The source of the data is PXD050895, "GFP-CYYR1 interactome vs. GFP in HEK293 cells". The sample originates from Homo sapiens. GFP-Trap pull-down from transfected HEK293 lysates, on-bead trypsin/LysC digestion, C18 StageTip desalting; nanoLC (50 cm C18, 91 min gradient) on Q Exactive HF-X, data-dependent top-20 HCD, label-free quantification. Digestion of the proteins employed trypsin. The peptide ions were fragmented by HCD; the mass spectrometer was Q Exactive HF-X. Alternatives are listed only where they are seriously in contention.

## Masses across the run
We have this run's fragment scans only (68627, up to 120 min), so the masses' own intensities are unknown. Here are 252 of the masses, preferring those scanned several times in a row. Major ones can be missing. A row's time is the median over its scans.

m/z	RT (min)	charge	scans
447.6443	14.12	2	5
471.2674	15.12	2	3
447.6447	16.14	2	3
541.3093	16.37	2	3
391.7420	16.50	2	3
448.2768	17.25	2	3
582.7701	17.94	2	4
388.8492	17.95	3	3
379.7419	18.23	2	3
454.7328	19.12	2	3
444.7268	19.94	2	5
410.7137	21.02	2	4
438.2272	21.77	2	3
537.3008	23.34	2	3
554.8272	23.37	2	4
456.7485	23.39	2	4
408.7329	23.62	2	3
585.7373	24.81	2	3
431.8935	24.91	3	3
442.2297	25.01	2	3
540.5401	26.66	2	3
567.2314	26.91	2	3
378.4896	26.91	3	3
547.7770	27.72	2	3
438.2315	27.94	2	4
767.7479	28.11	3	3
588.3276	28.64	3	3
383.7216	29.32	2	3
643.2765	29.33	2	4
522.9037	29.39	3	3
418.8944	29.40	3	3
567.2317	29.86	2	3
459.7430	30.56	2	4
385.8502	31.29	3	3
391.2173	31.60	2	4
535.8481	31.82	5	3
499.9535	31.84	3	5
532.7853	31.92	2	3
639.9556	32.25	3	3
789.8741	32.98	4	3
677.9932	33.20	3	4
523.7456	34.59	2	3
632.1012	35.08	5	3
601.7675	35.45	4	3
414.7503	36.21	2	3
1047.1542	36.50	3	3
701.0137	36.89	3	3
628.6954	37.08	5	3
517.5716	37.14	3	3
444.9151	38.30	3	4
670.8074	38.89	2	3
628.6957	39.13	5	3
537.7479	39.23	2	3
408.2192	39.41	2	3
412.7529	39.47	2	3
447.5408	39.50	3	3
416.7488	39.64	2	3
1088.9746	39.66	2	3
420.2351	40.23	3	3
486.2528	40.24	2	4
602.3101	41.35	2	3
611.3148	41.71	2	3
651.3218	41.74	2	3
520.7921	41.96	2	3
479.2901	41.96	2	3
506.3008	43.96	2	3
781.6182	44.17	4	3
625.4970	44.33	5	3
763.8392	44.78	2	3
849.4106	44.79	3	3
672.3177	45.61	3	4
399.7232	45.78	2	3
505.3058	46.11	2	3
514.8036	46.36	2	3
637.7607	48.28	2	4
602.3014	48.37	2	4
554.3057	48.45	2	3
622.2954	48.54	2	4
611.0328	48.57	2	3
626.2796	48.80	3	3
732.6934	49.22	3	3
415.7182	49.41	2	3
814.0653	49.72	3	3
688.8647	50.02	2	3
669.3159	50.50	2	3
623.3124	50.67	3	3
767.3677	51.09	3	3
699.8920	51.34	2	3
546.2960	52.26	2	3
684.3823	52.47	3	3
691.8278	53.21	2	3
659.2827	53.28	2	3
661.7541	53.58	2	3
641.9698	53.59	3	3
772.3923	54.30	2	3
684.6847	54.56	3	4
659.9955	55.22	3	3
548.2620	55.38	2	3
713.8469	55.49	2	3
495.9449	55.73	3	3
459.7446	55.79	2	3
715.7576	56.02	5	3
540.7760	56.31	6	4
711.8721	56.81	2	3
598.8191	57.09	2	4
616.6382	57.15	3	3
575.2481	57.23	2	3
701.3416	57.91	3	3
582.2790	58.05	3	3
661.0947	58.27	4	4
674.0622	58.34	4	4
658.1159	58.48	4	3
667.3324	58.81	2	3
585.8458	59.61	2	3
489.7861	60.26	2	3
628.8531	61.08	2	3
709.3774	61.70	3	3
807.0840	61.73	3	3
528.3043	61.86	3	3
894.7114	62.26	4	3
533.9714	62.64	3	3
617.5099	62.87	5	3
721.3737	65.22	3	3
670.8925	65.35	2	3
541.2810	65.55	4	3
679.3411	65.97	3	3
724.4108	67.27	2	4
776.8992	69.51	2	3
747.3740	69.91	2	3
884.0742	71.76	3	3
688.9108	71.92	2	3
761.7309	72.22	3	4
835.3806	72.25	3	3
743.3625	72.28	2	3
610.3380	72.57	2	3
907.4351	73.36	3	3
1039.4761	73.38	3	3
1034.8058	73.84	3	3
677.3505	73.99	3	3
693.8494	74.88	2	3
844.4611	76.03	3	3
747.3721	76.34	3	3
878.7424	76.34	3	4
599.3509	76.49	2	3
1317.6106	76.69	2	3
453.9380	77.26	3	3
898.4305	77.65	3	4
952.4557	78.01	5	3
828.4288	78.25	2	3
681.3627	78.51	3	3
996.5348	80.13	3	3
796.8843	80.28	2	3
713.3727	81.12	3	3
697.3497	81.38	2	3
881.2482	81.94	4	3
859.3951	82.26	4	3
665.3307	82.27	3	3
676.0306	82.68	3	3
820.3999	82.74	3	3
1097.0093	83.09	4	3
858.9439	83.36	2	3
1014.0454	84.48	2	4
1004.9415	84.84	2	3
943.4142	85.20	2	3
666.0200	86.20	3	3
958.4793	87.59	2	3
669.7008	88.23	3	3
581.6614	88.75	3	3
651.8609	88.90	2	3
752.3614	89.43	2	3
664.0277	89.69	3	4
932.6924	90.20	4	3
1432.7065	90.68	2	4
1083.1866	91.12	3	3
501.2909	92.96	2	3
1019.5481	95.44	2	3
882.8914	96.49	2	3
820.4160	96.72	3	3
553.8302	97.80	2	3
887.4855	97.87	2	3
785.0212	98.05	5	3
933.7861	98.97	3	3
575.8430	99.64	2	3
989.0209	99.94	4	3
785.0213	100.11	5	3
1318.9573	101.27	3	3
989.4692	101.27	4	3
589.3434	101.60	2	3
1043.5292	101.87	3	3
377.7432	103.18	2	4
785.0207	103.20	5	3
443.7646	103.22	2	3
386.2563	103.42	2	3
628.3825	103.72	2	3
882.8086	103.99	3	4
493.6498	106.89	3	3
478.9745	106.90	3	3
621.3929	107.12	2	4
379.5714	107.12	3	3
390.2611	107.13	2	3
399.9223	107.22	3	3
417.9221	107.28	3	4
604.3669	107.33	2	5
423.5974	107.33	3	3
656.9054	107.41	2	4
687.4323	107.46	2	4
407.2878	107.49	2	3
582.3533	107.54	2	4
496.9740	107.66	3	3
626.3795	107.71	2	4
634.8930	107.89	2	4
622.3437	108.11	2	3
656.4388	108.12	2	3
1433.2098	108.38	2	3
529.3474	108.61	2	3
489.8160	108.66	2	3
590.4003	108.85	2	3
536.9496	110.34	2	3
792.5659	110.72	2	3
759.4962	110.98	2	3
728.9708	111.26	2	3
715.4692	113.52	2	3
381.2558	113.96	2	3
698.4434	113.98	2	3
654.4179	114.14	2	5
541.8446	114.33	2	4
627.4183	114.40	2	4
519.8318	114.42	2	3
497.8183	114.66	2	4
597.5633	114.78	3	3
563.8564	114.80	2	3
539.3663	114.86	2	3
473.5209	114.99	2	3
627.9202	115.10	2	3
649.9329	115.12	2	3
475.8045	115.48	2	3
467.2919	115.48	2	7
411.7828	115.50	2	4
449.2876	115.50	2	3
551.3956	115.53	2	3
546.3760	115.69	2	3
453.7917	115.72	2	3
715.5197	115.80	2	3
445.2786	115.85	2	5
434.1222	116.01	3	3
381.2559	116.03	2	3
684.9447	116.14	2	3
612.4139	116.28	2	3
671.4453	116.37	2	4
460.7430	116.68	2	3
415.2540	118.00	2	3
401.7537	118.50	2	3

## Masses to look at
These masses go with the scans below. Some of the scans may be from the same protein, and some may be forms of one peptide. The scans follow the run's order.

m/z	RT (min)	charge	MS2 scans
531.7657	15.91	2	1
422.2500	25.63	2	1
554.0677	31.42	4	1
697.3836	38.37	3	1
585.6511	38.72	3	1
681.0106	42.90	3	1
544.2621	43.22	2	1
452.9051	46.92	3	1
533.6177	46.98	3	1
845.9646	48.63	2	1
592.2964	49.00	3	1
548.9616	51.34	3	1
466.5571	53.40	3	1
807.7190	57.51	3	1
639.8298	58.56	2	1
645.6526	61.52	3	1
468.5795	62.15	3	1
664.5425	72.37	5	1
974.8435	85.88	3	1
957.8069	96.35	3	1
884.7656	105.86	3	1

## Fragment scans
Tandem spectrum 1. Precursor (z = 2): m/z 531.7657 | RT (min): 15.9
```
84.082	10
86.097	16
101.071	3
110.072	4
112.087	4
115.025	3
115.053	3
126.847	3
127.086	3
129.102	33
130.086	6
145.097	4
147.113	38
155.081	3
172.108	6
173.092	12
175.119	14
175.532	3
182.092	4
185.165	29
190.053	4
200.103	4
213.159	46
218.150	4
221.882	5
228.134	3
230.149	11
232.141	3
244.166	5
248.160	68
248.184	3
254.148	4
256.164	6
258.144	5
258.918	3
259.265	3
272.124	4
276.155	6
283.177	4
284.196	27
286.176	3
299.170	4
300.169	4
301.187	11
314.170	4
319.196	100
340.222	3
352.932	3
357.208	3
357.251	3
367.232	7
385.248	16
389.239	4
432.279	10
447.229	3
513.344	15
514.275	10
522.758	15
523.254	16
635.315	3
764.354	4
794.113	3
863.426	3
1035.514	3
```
Match: QAVEMKNDK
Posterior probability: 99%
Source protein: Heterogeneous nuclear ribonucleoproteins C1/C2 (HNRNPC, P07910)
Annotated peaks:
84.082 → immonium K-NH3
101.071 → a1
129.102 → y1-H2O
130.086 → y1-NH3
147.113 → y1
172.108 → a2
182.092 → b2-H2O
200.103 → b2
299.170 → b3
522.758 → precursor-H2O 2+
523.254 → precursor-NH3 2+
635.315 → y5
764.354 → y6
863.426 → y7

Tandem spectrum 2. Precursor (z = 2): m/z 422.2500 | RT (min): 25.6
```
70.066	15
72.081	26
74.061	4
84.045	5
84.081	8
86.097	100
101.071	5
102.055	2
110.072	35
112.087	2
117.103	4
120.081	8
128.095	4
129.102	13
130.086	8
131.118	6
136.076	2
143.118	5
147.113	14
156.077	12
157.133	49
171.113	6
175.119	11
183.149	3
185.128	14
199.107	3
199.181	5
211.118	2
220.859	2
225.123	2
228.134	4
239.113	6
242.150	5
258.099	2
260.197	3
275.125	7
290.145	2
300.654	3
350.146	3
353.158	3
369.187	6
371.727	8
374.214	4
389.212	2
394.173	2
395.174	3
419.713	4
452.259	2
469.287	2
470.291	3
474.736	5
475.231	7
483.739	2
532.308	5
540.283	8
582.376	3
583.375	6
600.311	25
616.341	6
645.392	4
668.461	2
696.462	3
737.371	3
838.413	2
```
Match: TPLASVQK
Posterior probability: 98%
Source protein: F-box only protein 5 (FBXO5, Q9UKT4)
Annotated peaks:
70.066 → immonium P
72.081 → immonium V
74.061 → a1
84.045 → immonium Q-NH3
84.081 → immonium K-NH3
86.097 → immonium L/I
101.071 → immonium Q
129.102 → y1-H2O
130.086 → y1-NH3
147.113 → y1
171.113 → a2
199.107 → b2
371.727 → y7 2+
532.308 → y5
645.392 → y6
Probable co-eluting peptide: ALLQTHPEAQR [z=3] - y1 175.119, b2 185.128, y3 374.214, y5 600.311, y6 737.371, y7 838.413

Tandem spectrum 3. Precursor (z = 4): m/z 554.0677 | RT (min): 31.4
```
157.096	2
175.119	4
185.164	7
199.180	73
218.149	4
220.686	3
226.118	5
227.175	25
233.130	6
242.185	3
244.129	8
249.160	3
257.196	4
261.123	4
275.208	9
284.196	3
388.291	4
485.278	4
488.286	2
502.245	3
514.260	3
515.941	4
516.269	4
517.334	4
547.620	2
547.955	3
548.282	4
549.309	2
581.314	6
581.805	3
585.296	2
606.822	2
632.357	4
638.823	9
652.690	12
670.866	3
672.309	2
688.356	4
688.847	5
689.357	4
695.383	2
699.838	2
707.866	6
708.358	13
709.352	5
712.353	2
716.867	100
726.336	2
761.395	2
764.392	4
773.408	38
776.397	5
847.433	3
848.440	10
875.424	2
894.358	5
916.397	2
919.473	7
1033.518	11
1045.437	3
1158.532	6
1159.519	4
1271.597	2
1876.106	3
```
Match: KKPYLELKDANGRPDAVVAK as its M+1 isotope
Posterior probability: 65%
Source protein: Ubiquitin carboxyl-terminal hydrolase 4 (USP4, Q13107), if the peptide is right
Annotated peaks:
218.149 → y2
257.196 → b2
485.278 → y14 3+
549.309 → y11 2+
606.822 → y12 2+
652.690 → y18 3+
670.866 → y13 2+
695.383 → y19 3+

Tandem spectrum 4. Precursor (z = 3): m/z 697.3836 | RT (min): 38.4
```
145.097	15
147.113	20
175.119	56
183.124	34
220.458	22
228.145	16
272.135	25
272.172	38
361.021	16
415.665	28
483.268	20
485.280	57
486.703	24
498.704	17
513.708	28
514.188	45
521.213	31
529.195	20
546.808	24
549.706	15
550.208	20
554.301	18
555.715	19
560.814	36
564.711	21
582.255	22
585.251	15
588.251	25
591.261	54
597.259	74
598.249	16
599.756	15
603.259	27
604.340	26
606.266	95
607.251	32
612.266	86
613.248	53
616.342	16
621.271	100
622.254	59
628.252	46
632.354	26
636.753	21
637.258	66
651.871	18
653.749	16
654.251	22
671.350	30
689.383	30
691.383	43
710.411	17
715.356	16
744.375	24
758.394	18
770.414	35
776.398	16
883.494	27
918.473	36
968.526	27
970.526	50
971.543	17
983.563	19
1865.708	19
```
Match: KDRLALSQAHSLVQAEAPR
Posterior probability: 90%
Source protein: Mitochondrial import inner membrane translocase subunit Tim29 (TIMM29, Q9BSF4)
Annotated peaks:
175.119 → y1
272.172 → y2
554.301 → y10 2+
560.814 → b10 2+
604.340 → b11 2+
616.342 → y17 3+
651.871 → b12-H2O 2+
671.350 → y6
691.383 → precursor-H2O 3+
710.411 → b13 2+
770.414 → y7
883.494 → y8
970.526 → y9
983.563 → b9

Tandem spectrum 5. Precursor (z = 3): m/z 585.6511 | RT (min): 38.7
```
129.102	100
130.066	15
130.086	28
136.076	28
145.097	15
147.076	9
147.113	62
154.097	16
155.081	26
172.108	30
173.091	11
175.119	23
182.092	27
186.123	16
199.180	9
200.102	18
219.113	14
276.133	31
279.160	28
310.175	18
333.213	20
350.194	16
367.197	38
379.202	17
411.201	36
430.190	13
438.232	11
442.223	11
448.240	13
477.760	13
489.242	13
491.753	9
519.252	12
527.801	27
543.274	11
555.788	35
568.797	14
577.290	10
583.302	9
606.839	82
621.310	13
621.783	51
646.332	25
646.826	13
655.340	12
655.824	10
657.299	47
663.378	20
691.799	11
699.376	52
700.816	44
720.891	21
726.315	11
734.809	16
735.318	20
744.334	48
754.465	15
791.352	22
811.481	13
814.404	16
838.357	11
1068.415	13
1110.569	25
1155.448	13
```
Match: GEKDIPGLTDTTVPRR
Posterior probability: 90%
Source protein: Small ribosomal subunit protein eS6 (RPS6, P62753)
Annotated peaks:
175.119 → y1
430.190 → b4
543.274 → b5
606.839 → y11 2+
655.340 → b13-H2O 2+
655.824 → b13-NH3 2+
663.378 → y12 2+
720.891 → y13 2+

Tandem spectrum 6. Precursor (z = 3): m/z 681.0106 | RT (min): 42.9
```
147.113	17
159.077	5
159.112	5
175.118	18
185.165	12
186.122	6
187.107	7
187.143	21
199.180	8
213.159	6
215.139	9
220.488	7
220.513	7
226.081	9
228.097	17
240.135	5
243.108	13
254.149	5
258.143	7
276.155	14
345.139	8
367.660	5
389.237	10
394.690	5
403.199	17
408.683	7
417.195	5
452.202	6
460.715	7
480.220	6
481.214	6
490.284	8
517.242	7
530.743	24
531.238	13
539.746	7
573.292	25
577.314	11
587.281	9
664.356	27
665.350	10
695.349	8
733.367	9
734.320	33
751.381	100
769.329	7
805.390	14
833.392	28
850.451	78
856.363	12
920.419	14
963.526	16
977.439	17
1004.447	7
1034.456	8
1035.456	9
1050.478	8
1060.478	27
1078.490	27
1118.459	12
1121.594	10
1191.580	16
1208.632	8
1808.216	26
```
Match: YNRDANVSGTLVSSSTLEK
Posterior probability: 99%
Source protein: PRKC apoptosis WT1 regulator protein (PAWR, Q96IZ0)
Annotated peaks:
147.113 → y1
159.077 → internal-GT
159.112 → internal-VS-CO
185.165 → internal-LV-CO
187.107 → internal-VS
187.143 → internal-TL-CO
213.159 → internal-LV
215.139 → internal-TL
258.143 → y2-H2O
276.155 → y2
367.660 → b6 2+
389.237 → y3
408.683 → b7-NH3 2+
417.195 → b7 2+
452.202 → b8-NH3 2+
460.715 → b8 2+
480.220 → b9-H2O 2+
490.284 → y4
530.743 → b10-H2O 2+
531.238 → b4-H2O
539.746 → b10 2+
577.314 → y5
587.281 → b11-H2O 2+
664.356 → y6
733.367 → y7-H2O
734.320 → b6
751.381 → y7
805.390 → a7
833.392 → b7
850.451 → y8
920.419 → b8
963.526 → y9
977.439 → b9
1060.478 → b10-H2O
1078.490 → b10
1121.594 → y11
1191.580 → b11
1208.632 → y12

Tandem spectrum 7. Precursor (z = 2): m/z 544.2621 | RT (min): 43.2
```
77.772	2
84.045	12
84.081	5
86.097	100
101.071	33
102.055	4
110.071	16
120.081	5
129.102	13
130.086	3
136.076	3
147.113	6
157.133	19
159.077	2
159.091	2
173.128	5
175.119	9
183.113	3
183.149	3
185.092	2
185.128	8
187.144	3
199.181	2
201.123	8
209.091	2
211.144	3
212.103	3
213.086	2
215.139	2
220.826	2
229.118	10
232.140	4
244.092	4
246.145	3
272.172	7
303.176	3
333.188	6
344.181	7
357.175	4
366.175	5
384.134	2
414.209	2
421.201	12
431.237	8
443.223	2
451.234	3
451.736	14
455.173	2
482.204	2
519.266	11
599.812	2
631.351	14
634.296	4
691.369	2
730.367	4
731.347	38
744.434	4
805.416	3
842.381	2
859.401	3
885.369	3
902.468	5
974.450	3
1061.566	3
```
Match: LDQPDWTGR
Posterior probability: 99%
Source protein: Adaptin ear-binding coat-associated protein 1 (NECAP1, Q8NC96)
Annotated peaks:
84.045 → immonium Q-NH3
86.097 → immonium L/I
101.071 → immonium Q
159.077 → internal-TG
159.091 → immonium W
175.119 → y1
185.092 → internal-PD-CO
201.123 → a2
213.086 → internal-PD
229.118 → b2
232.140 → y2
244.092 → internal-DQ
333.188 → y3
357.175 → b3
366.175 → y6 2+
421.201 → y7-H2O 2+
519.266 → y4
634.296 → y5
731.347 → y6
842.381 → y7-NH3
859.401 → y7

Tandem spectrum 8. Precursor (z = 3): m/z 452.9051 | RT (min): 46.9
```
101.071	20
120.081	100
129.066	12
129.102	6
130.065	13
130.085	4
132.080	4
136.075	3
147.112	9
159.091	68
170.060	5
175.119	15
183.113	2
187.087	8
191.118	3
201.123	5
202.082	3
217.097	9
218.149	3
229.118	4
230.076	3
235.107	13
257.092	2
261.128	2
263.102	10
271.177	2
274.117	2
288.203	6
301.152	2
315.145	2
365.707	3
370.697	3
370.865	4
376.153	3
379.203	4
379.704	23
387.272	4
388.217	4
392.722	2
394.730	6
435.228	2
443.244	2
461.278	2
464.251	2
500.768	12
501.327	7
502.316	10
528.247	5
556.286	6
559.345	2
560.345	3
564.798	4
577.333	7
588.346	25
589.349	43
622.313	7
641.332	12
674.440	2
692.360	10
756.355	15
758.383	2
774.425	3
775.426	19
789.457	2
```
Relative to scan 7, this peptide measures about 269.18 Da heavier. Shared peaks include that scan's b2 and y1. Shifted by that mass, divided by the ion's charge: that scan's y2 to 501.327 (y4 here), y6 2+ to 500.768 (y8 2+ here).
Match: LDQPDWTGRLR
Posterior probability: 99%
Source protein: Adaptin ear-binding coat-associated protein 1 (NECAP1, Q8NC96)
Annotated peaks:
101.071 → immonium Q
159.091 → immonium W
175.119 → y1
201.123 → a2
229.118 → b2
271.177 → y2-NH3
288.203 → y2
394.730 → y6 2+
500.768 → y8 2+
501.327 → y4
556.286 → y9-NH3 2+
564.798 → y9 2+
622.313 → y10 2+
Probable co-eluting peptide: GAWSNVLR [z=2] - b2 129.066, b3 315.145, y3 387.272, y5 588.346, y6 774.425

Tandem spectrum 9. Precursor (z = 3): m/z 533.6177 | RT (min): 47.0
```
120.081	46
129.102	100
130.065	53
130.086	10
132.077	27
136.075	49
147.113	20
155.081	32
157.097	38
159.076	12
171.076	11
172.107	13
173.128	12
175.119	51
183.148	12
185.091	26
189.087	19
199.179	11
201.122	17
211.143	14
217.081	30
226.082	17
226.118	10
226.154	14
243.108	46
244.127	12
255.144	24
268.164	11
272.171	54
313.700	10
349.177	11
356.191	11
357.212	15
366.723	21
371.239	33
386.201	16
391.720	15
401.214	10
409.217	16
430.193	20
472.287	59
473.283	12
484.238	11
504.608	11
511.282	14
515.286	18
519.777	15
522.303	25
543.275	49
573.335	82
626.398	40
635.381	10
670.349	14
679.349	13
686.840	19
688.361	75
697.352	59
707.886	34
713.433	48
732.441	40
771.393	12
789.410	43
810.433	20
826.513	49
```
Relative to scan 5, the neutral mass is about 156.10 Da lighter. Shared peaks include that scan's b4, b5 and y1.
Match: GEKDIPGLTDTTVPR
Posterior probability: 99%
Source protein: Small ribosomal subunit protein eS6 (RPS6, P62753)
Annotated peaks:
159.076 → a2
175.119 → y1
255.144 → y2-NH3
268.164 → internal-IPG
272.171 → y2
349.177 → b7 2+
357.212 → internal-KDI
371.239 → y3
386.201 → y7-H2O 2+
430.193 → b4
472.287 → y4
484.238 → internal-PGLTD
515.286 → a5
519.777 → y10-H2O 2+
543.275 → b5
573.335 → y5
670.349 → y6-H2O
688.361 → y6
697.352 → b7
771.393 → y7-H2O
789.410 → y7
810.433 → b8

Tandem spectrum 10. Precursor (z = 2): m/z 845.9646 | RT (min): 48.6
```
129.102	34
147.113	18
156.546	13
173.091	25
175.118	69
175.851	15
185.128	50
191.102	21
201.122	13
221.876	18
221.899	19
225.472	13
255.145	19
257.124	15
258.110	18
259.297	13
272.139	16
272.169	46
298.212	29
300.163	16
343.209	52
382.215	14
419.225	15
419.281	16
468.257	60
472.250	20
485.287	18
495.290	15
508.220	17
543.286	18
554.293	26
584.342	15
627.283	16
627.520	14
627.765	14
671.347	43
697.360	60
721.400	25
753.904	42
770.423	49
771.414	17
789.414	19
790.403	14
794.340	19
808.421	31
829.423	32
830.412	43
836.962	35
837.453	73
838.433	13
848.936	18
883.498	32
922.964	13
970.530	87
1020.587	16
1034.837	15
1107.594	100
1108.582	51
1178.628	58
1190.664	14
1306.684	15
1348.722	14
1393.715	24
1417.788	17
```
Relative to scan 4, the neutral mass is about 399.21 Da lighter. The peaks in common include scan 4's y1, y2, y6, y7, y8, y9 and y10 2+. Shifted by that mass: that scan's b9 to 584.342 (b6 here).
Match: LALSQAHSLVQAEAPR
Posterior probability: 99%
Source protein: Mitochondrial import inner membrane translocase subunit Tim29 (TIMM29, Q9BSF4)
Annotated peaks:
175.118 → y1
185.128 → b2
201.122 → internal-LS
255.145 → y2-NH3
272.169 → y2
298.212 → b3
343.209 → y3
472.250 → y4
495.290 → b5-H2O
543.286 → y5
554.293 → y10 2+
584.342 → b6
671.347 → y6
697.360 → y13 2+
721.400 → b7
753.904 → y14 2+
770.423 → y7
789.414 → y15 2+
808.421 → b8
836.962 → precursor-H2O 2+
837.453 → precursor-NH3 2+
883.498 → y8
970.530 → y9
1020.587 → b10
1107.594 → y10
1178.628 → y11
1306.684 → y12
1348.722 → b13
1393.715 → y13

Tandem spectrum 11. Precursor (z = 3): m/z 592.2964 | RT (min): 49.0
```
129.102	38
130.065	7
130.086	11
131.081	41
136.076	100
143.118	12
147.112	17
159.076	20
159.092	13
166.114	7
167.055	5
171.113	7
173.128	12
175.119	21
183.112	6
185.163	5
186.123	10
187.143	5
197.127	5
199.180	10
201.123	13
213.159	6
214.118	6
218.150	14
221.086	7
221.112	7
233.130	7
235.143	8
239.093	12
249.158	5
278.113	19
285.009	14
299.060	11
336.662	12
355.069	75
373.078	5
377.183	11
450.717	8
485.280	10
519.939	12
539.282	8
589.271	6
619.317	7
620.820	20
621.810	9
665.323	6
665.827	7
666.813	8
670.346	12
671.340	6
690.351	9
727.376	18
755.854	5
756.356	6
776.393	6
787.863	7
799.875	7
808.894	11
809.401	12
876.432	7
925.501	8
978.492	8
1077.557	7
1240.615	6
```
Match: SAYNVYVAERFQEAK
Posterior probability: 99%
Source protein: Transcription factor A, mitochondrial (TFAM, Q00059)
Annotated peaks:
129.102 → y1-H2O
130.086 → y1-NH3
131.081 → a2
136.076 → immonium Y
147.112 → y1
159.076 → b2
201.123 → y2-NH3
218.150 → y2
539.282 → y9 2+
620.820 → y10 2+
670.346 → y11 2+
727.376 → y12 2+
808.894 → y13 2+
809.401 → y13 2+ 13C
978.492 → y8
1077.557 → y9
1240.615 → y10

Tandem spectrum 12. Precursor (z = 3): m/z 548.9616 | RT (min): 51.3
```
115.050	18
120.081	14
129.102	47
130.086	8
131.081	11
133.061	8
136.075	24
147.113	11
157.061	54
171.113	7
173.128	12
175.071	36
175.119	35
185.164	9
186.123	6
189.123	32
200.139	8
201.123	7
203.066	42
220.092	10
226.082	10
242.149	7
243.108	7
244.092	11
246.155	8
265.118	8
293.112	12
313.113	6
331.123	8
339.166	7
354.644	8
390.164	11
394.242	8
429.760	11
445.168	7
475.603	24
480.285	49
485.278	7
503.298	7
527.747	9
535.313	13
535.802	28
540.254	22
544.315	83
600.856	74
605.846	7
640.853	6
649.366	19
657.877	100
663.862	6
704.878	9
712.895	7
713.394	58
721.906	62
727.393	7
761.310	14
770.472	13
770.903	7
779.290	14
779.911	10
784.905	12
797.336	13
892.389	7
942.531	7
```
Match: SDQNLQTALELTRR
Posterior probability: 99%
Source protein: Importin-7 (IPO7, O95373)
Annotated peaks:
175.071 → a2
175.119 → y1
203.066 → b2
242.149 → internal-LQ
243.108 → internal-QN
244.092 → internal-DQ
313.113 → b3-H2O
331.123 → b3
394.242 → y6 2+
429.760 → y7 2+
445.168 → b4
480.285 → y8 2+
535.313 → y9-H2O 2+
535.802 → y9-NH3 2+
544.315 → y9 2+
600.856 → y10 2+
649.366 → y11-NH3 2+
657.877 → y11 2+
712.895 → y12-H2O 2+
713.394 → y12-NH3 2+
721.906 → y12 2+
770.903 → y13-NH3 2+
942.531 → y8-NH3

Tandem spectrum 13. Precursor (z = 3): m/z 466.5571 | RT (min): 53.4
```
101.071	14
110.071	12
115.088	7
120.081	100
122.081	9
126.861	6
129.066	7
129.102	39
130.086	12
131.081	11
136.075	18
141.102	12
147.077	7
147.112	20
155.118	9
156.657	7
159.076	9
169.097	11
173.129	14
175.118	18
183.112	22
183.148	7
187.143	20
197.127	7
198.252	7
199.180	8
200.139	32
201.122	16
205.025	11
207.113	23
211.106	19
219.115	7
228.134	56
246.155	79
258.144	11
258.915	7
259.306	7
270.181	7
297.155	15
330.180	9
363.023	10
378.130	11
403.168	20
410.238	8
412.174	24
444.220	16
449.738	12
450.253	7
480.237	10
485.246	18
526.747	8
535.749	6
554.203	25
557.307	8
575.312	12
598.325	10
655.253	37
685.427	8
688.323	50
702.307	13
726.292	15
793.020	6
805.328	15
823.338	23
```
Match: LNISFPATGC(+119.00)QK
Posterior probability: 90%
Source protein: Small ribosomal subunit protein eS6 (RPS6, P62753)
Annotated peaks:
101.071 → immonium Q
120.081 → immonium F
129.102 → y1-H2O
130.086 → y1-NH3
131.081 → internal-TG-CO
141.102 → internal-PA-CO
147.112 → y1
159.076 → internal-TG
169.097 → internal-PA
173.129 → internal-IS-CO
183.112 → internal-IS-H2O
200.139 → a2
201.122 → internal-IS
211.106 → b2-NH3
228.134 → b2
258.144 → y2-NH3
403.168 → y7-H2O 2+
410.238 → b4-H2O
412.174 → y7 2+
554.203 → y4
557.307 → b5-H2O
575.312 → b5
655.253 → y5
726.292 → y6
805.328 → y7-H2O
823.338 → y7

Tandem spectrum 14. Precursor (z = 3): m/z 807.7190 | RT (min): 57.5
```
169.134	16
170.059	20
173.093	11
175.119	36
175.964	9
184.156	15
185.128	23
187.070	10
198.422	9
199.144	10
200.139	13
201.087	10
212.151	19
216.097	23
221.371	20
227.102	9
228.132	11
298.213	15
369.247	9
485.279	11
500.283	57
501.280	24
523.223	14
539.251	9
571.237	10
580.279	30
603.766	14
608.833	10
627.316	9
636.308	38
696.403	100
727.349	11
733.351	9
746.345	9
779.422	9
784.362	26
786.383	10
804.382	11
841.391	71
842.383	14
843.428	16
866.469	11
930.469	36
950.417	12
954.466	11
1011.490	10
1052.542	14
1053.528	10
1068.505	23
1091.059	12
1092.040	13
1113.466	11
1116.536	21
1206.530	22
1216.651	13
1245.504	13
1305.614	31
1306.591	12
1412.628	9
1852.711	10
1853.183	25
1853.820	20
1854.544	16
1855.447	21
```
Match: AAQHDLPASEGEVWSM(+15.99)PVPVER
Posterior probability: 99%
Source protein: Katanin p60 ATPase-containing subunit A1 (KATNA1, O75449)
Annotated peaks:
175.119 → y1
500.283 → y4
523.223 → b5
539.251 → b11 2+
571.237 → internal-PASEGE
603.766 → b12 2+
636.308 → b6
696.403 → y6
733.351 → b7
746.345 → b14 2+
786.383 → b8-H2O
843.428 → y7
866.469 → y8-CH4SO
930.469 → y8
1116.536 → y9
1206.530 → b12
1305.614 → b13

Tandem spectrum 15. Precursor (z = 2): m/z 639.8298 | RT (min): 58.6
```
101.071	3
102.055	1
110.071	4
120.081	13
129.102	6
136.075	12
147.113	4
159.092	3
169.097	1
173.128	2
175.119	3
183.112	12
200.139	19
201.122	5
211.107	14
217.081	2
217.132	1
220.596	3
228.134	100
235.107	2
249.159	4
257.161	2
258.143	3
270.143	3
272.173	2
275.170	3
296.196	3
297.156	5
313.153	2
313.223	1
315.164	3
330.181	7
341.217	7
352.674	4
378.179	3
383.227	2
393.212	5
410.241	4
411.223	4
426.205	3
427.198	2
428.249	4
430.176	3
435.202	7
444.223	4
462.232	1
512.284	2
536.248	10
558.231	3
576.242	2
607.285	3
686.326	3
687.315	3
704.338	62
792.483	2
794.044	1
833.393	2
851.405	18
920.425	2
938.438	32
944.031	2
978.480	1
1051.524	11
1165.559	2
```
Relative to scan 13, the neutral mass is about 119.00 Da lighter. Shared peaks include that scan's b2 and y1. Shifted by that mass, divided by the ion's charge: that scan's y4 to 435.202, y5 to 536.248, y6 to 607.285, y7 to 704.338, y7 2+ to 352.674.
Match: LNISFPATGCQK
Posterior probability: 99%
Source protein: Small ribosomal subunit protein eS6 (RPS6, P62753)
Annotated peaks:
101.071 → immonium Q
120.081 → immonium F
129.102 → y1-H2O
147.113 → y1
169.097 → internal-PA
173.128 → internal-IS-CO
183.112 → internal-IS-H2O
200.139 → a2
201.122 → internal-IS
211.107 → b2-NH3
228.134 → b2
235.107 → internal-SF
257.161 → y2-H2O
258.143 → y2-NH3
270.143 → internal-PAT
275.170 → y2
297.156 → internal-NIS-H2O
313.223 → a3
315.164 → internal-NIS
341.217 → b3
352.674 → y7 2+
378.179 → y3
410.241 → b4-H2O
411.223 → b4-NH3
426.205 → y8 2+
428.249 → b4
430.176 → internal-PATGC
435.202 → y4
462.232 → internal-NISF
536.248 → y5
558.231 → internal-PATGCQ
607.285 → y6
686.326 → y7-H2O
687.315 → y7-NH3
704.338 → y7
833.393 → y8-H2O
851.405 → y8
920.425 → y9-H2O
938.438 → y9
1051.524 → y10
1165.559 → y11

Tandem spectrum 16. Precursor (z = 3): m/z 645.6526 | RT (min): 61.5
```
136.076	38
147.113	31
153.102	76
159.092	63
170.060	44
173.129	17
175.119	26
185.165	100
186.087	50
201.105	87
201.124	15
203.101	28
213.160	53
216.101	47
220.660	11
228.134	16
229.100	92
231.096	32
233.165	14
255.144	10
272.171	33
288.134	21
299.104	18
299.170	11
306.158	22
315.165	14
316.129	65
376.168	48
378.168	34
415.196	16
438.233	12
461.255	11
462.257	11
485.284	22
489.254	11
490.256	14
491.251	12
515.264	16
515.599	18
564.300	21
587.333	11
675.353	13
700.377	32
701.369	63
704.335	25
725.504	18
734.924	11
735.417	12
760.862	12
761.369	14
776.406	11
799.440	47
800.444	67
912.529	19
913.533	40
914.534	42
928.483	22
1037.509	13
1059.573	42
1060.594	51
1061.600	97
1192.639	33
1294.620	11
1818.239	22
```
Match: WEVIANYMNIHSSSGVK
Posterior probability: 90%
Source protein: DnaJ homolog subfamily C member 2 (DNAJC2, Q99543)
Annotated peaks:
136.076 → immonium Y
147.113 → y1
159.092 → immonium W
288.134 → a2
316.129 → b2
415.196 → b3
564.300 → y6
701.369 → y7
704.335 → y13 2+
928.483 → y9
Probable co-eluting peptide: PMFIVNTNVPR [z=2] - y1 175.119, b2 229.100, y2 272.171, b3 376.168, y4 485.284, b4 489.254, y6 700.377, y7 799.440, y8 912.529

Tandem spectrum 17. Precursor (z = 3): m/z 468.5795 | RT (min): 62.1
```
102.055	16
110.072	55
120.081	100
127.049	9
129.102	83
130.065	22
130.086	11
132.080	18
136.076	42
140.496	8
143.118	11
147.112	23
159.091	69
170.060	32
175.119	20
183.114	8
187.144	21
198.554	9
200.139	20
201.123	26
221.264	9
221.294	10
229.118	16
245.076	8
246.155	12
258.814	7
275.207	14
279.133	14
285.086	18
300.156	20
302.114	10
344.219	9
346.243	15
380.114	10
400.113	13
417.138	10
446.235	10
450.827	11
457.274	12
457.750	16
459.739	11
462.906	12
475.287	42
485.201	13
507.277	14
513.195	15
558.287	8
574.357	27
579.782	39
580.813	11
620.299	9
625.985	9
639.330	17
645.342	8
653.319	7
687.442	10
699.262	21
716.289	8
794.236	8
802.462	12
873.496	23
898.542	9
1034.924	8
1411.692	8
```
Match: WDDIADLVEAKK as its M+1 isotope
Posterior probability: 99%
Source protein: Katanin p60 ATPase-containing subunit A1 (KATNA1, O75449)
Annotated peaks:
102.055 → immonium E
129.102 → y1-H2O
130.086 → y1-NH3
147.112 → y1
159.091 → immonium W
275.207 → y2
300.156 → internal-DIA
302.114 → b2
344.219 → y6 2+
346.243 → y3
417.138 → b3
457.274 → y4-H2O
475.287 → y4
574.357 → y5
620.299 → b11-NH3 2+
687.442 → y6
716.289 → b6
802.462 → y7
873.496 → y8

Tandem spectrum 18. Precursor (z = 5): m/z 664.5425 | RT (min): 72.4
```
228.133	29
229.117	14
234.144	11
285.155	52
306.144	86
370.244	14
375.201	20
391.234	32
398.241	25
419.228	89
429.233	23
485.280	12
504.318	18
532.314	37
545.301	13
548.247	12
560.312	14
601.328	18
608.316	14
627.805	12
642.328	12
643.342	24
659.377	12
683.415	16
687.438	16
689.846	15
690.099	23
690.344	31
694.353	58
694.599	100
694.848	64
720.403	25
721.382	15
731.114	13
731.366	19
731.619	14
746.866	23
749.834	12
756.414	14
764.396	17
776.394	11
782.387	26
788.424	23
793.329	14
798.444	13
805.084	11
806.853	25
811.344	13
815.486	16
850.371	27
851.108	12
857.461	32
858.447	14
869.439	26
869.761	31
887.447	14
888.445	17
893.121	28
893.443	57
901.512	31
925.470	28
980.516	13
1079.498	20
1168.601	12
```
Match: AVNLFPAGTNSRWEVIANYMNIHSSSGVKR
Posterior probability: 90%
Source protein: DnaJ homolog subfamily C member 2 (DNAJC2, Q99543)
Annotated peaks:
285.155 → b3
370.244 → a4
375.201 → internal-NLF
398.241 → b4
429.233 → y8 2+
545.301 → b5
608.316 → y11 2+
689.846 → y12 2+
720.403 → y7
746.866 → y13 2+
782.387 → y14 2+
857.461 → y8
869.439 → y23 3+
893.121 → y24 3+
925.470 → y25 3+

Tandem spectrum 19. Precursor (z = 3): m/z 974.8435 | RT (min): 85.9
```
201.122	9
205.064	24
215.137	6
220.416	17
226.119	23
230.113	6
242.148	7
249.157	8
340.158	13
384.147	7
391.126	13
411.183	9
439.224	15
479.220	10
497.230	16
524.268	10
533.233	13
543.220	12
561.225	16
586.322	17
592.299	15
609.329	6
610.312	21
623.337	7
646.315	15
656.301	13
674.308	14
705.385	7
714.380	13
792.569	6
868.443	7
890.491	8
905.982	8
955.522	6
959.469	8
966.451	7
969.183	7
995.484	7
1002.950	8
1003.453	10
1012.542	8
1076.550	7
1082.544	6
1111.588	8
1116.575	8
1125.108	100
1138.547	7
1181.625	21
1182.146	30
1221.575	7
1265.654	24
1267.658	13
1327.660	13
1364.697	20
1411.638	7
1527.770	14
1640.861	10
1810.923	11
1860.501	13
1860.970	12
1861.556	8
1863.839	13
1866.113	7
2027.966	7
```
Match: M(+15.99)GGEGLLPQNVGLLYVGGYERPFAQIK
Posterior probability: 90%
Source protein: mRNA-capping enzyme (RNGTT, O60942)
Annotated peaks:
205.064 → b2
340.158 → internal-PQN
384.147 → b5-CH4SO
391.126 → b4
439.224 → internal-PQNV
497.230 → b6-CH4SO
533.233 → a6
543.220 → b6-H2O
561.225 → b6
609.329 → internal-PQNVGL
610.312 → b7-CH4SO
646.315 → a7
656.301 → b7-H2O
674.308 → b7
905.982 → y16 2+
955.522 → y17 2+
1012.542 → y18 2+
1076.550 → y19 2+
1116.575 → y20-NH3 2+
1125.108 → y20 2+
1181.625 → y21 2+
1265.654 → y11
1364.697 → y12
1527.770 → y13
1640.861 → y14

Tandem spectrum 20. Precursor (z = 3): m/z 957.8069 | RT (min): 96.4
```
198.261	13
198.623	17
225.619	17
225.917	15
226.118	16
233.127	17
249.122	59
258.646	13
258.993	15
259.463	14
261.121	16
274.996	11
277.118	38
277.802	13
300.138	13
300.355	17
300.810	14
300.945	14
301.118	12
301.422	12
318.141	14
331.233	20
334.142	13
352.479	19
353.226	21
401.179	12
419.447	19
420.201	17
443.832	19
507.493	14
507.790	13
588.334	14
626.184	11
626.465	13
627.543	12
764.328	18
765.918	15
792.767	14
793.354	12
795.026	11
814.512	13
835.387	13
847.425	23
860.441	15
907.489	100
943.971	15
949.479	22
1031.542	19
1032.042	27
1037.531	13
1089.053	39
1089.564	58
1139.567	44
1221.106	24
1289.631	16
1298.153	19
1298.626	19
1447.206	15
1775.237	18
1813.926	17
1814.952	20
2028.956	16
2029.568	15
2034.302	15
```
Match: FEGPYTDFTPWTTEEQKLLEQALK
Posterior probability: 90%
Source protein: DnaJ homolog subfamily C member 2 (DNAJC2, Q99543)
Annotated peaks:
249.122 → a2
277.118 → b2
331.233 → y3
334.142 → b3
588.334 → y5
765.918 → y13 2+
814.512 → y7
907.489 → y15 2+
1031.542 → y17 2+
1032.042 → y17 2+ 13C
1089.053 → y18 2+
1139.567 → y19 2+
1221.106 → y20 2+
1289.631 → y22-NH3 2+
1298.153 → y22 2+

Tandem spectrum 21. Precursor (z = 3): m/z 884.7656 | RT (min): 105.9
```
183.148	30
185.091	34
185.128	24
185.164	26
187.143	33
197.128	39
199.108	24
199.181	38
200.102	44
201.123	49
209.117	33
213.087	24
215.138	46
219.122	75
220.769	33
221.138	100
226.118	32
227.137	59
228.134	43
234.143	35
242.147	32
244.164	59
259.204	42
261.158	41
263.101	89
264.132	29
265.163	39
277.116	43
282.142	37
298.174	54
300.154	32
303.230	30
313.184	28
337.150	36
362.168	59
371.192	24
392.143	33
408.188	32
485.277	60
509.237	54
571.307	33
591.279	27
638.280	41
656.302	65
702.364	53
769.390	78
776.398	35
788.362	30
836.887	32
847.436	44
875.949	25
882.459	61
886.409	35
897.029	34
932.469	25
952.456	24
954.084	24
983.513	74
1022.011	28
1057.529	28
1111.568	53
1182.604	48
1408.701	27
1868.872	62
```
Match: FDVFEDFISPTTAAQTLLFTACSK
Posterior probability: 99%
Source protein: Importin-7 (IPO7, O95373)
Annotated peaks:
234.143 → y2
263.101 → b2
282.142 → internal-PTT-H2O
298.174 → internal-ISP
300.154 → internal-PTT
337.150 → y3
362.168 → b3
371.192 → internal-PTTA
392.143 → internal-FED
408.188 → y4
509.237 → b4
638.280 → b5
656.302 → y6
769.390 → y7
882.459 → y8
983.513 → y9
1111.568 → y10
1182.604 → y11

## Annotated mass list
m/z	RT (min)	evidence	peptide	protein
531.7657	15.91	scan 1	QAVEMKNDK	HNRNPC
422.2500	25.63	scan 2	TPLASVQK	FBXO5
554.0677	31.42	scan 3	KKPYLELKDANGRPDAVVAK as its M+1 isotope (uncertain)	USP4, if the peptide is right
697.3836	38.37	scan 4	KDRLALSQAHSLVQAEAPR	TIMM29
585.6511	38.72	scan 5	GEKDIPGLTDTTVPRR	RPS6
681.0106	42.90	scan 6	YNRDANVSGTLVSSSTLEK	PAWR
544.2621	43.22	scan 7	LDQPDWTGR	NECAP1
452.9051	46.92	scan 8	LDQPDWTGRLR	NECAP1
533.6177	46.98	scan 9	GEKDIPGLTDTTVPR	RPS6
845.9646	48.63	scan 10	LALSQAHSLVQAEAPR	TIMM29
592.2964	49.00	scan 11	SAYNVYVAERFQEAK	TFAM
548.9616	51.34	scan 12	SDQNLQTALELTRR	IPO7
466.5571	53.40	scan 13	LNISFPATGC(+119.00)QK	RPS6
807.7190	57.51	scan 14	AAQHDLPASEGEVWSM(+15.99)PVPVER	KATNA1
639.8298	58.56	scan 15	LNISFPATGCQK	RPS6
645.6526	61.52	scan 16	WEVIANYMNIHSSSGVK	DNAJC2
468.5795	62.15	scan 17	WDDIADLVEAKK as its M+1 isotope	KATNA1
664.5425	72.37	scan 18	AVNLFPAGTNSRWEVIANYMNIHSSSGVKR	DNAJC2
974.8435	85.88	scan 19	M(+15.99)GGEGLLPQNVGLLYVGGYERPFAQIK	RNGTT
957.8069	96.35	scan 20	FEGPYTDFTPWTTEEQKLLEQALK	DNAJC2
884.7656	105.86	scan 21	FDVFEDFISPTTAAQTLLFTACSK	IPO7

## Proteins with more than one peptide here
- Scans 4 and 10: 2 peptides of Mitochondrial import inner membrane translocase subunit Tim29 (TIMM29, Q9BSF4). These scans cover residues 242-260 of its 260 residues.
- Scans 5, 9, 13 and 15: 3 peptides of Small ribosomal subunit protein eS6 (RPS6, P62753). These scans cover residues 3-14 and 117-132 of its 249 residues.
- Scans 7 and 8: 2 peptides of Adaptin ear-binding coat-associated protein 1 (NECAP1, Q8NC96). These scans cover residues 38-48 of its 275 residues.
- Scans 12 and 21: 2 peptides of Importin-7 (IPO7, O95373). These scans cover residues 380-403 and 490-503 of its 1038 residues.
- Scans 14 and 17: 2 peptides of Katanin p60 ATPase-containing subunit A1 (KATNA1, O75449). These scans cover residues 85-106 and 208-219 of its 491 residues.
- Scans 16, 18 and 20: 3 peptides of DnaJ homolog subfamily C member 2 (DNAJC2, Q99543). These scans cover residues 465-494 and 544-567 of its 621 residues.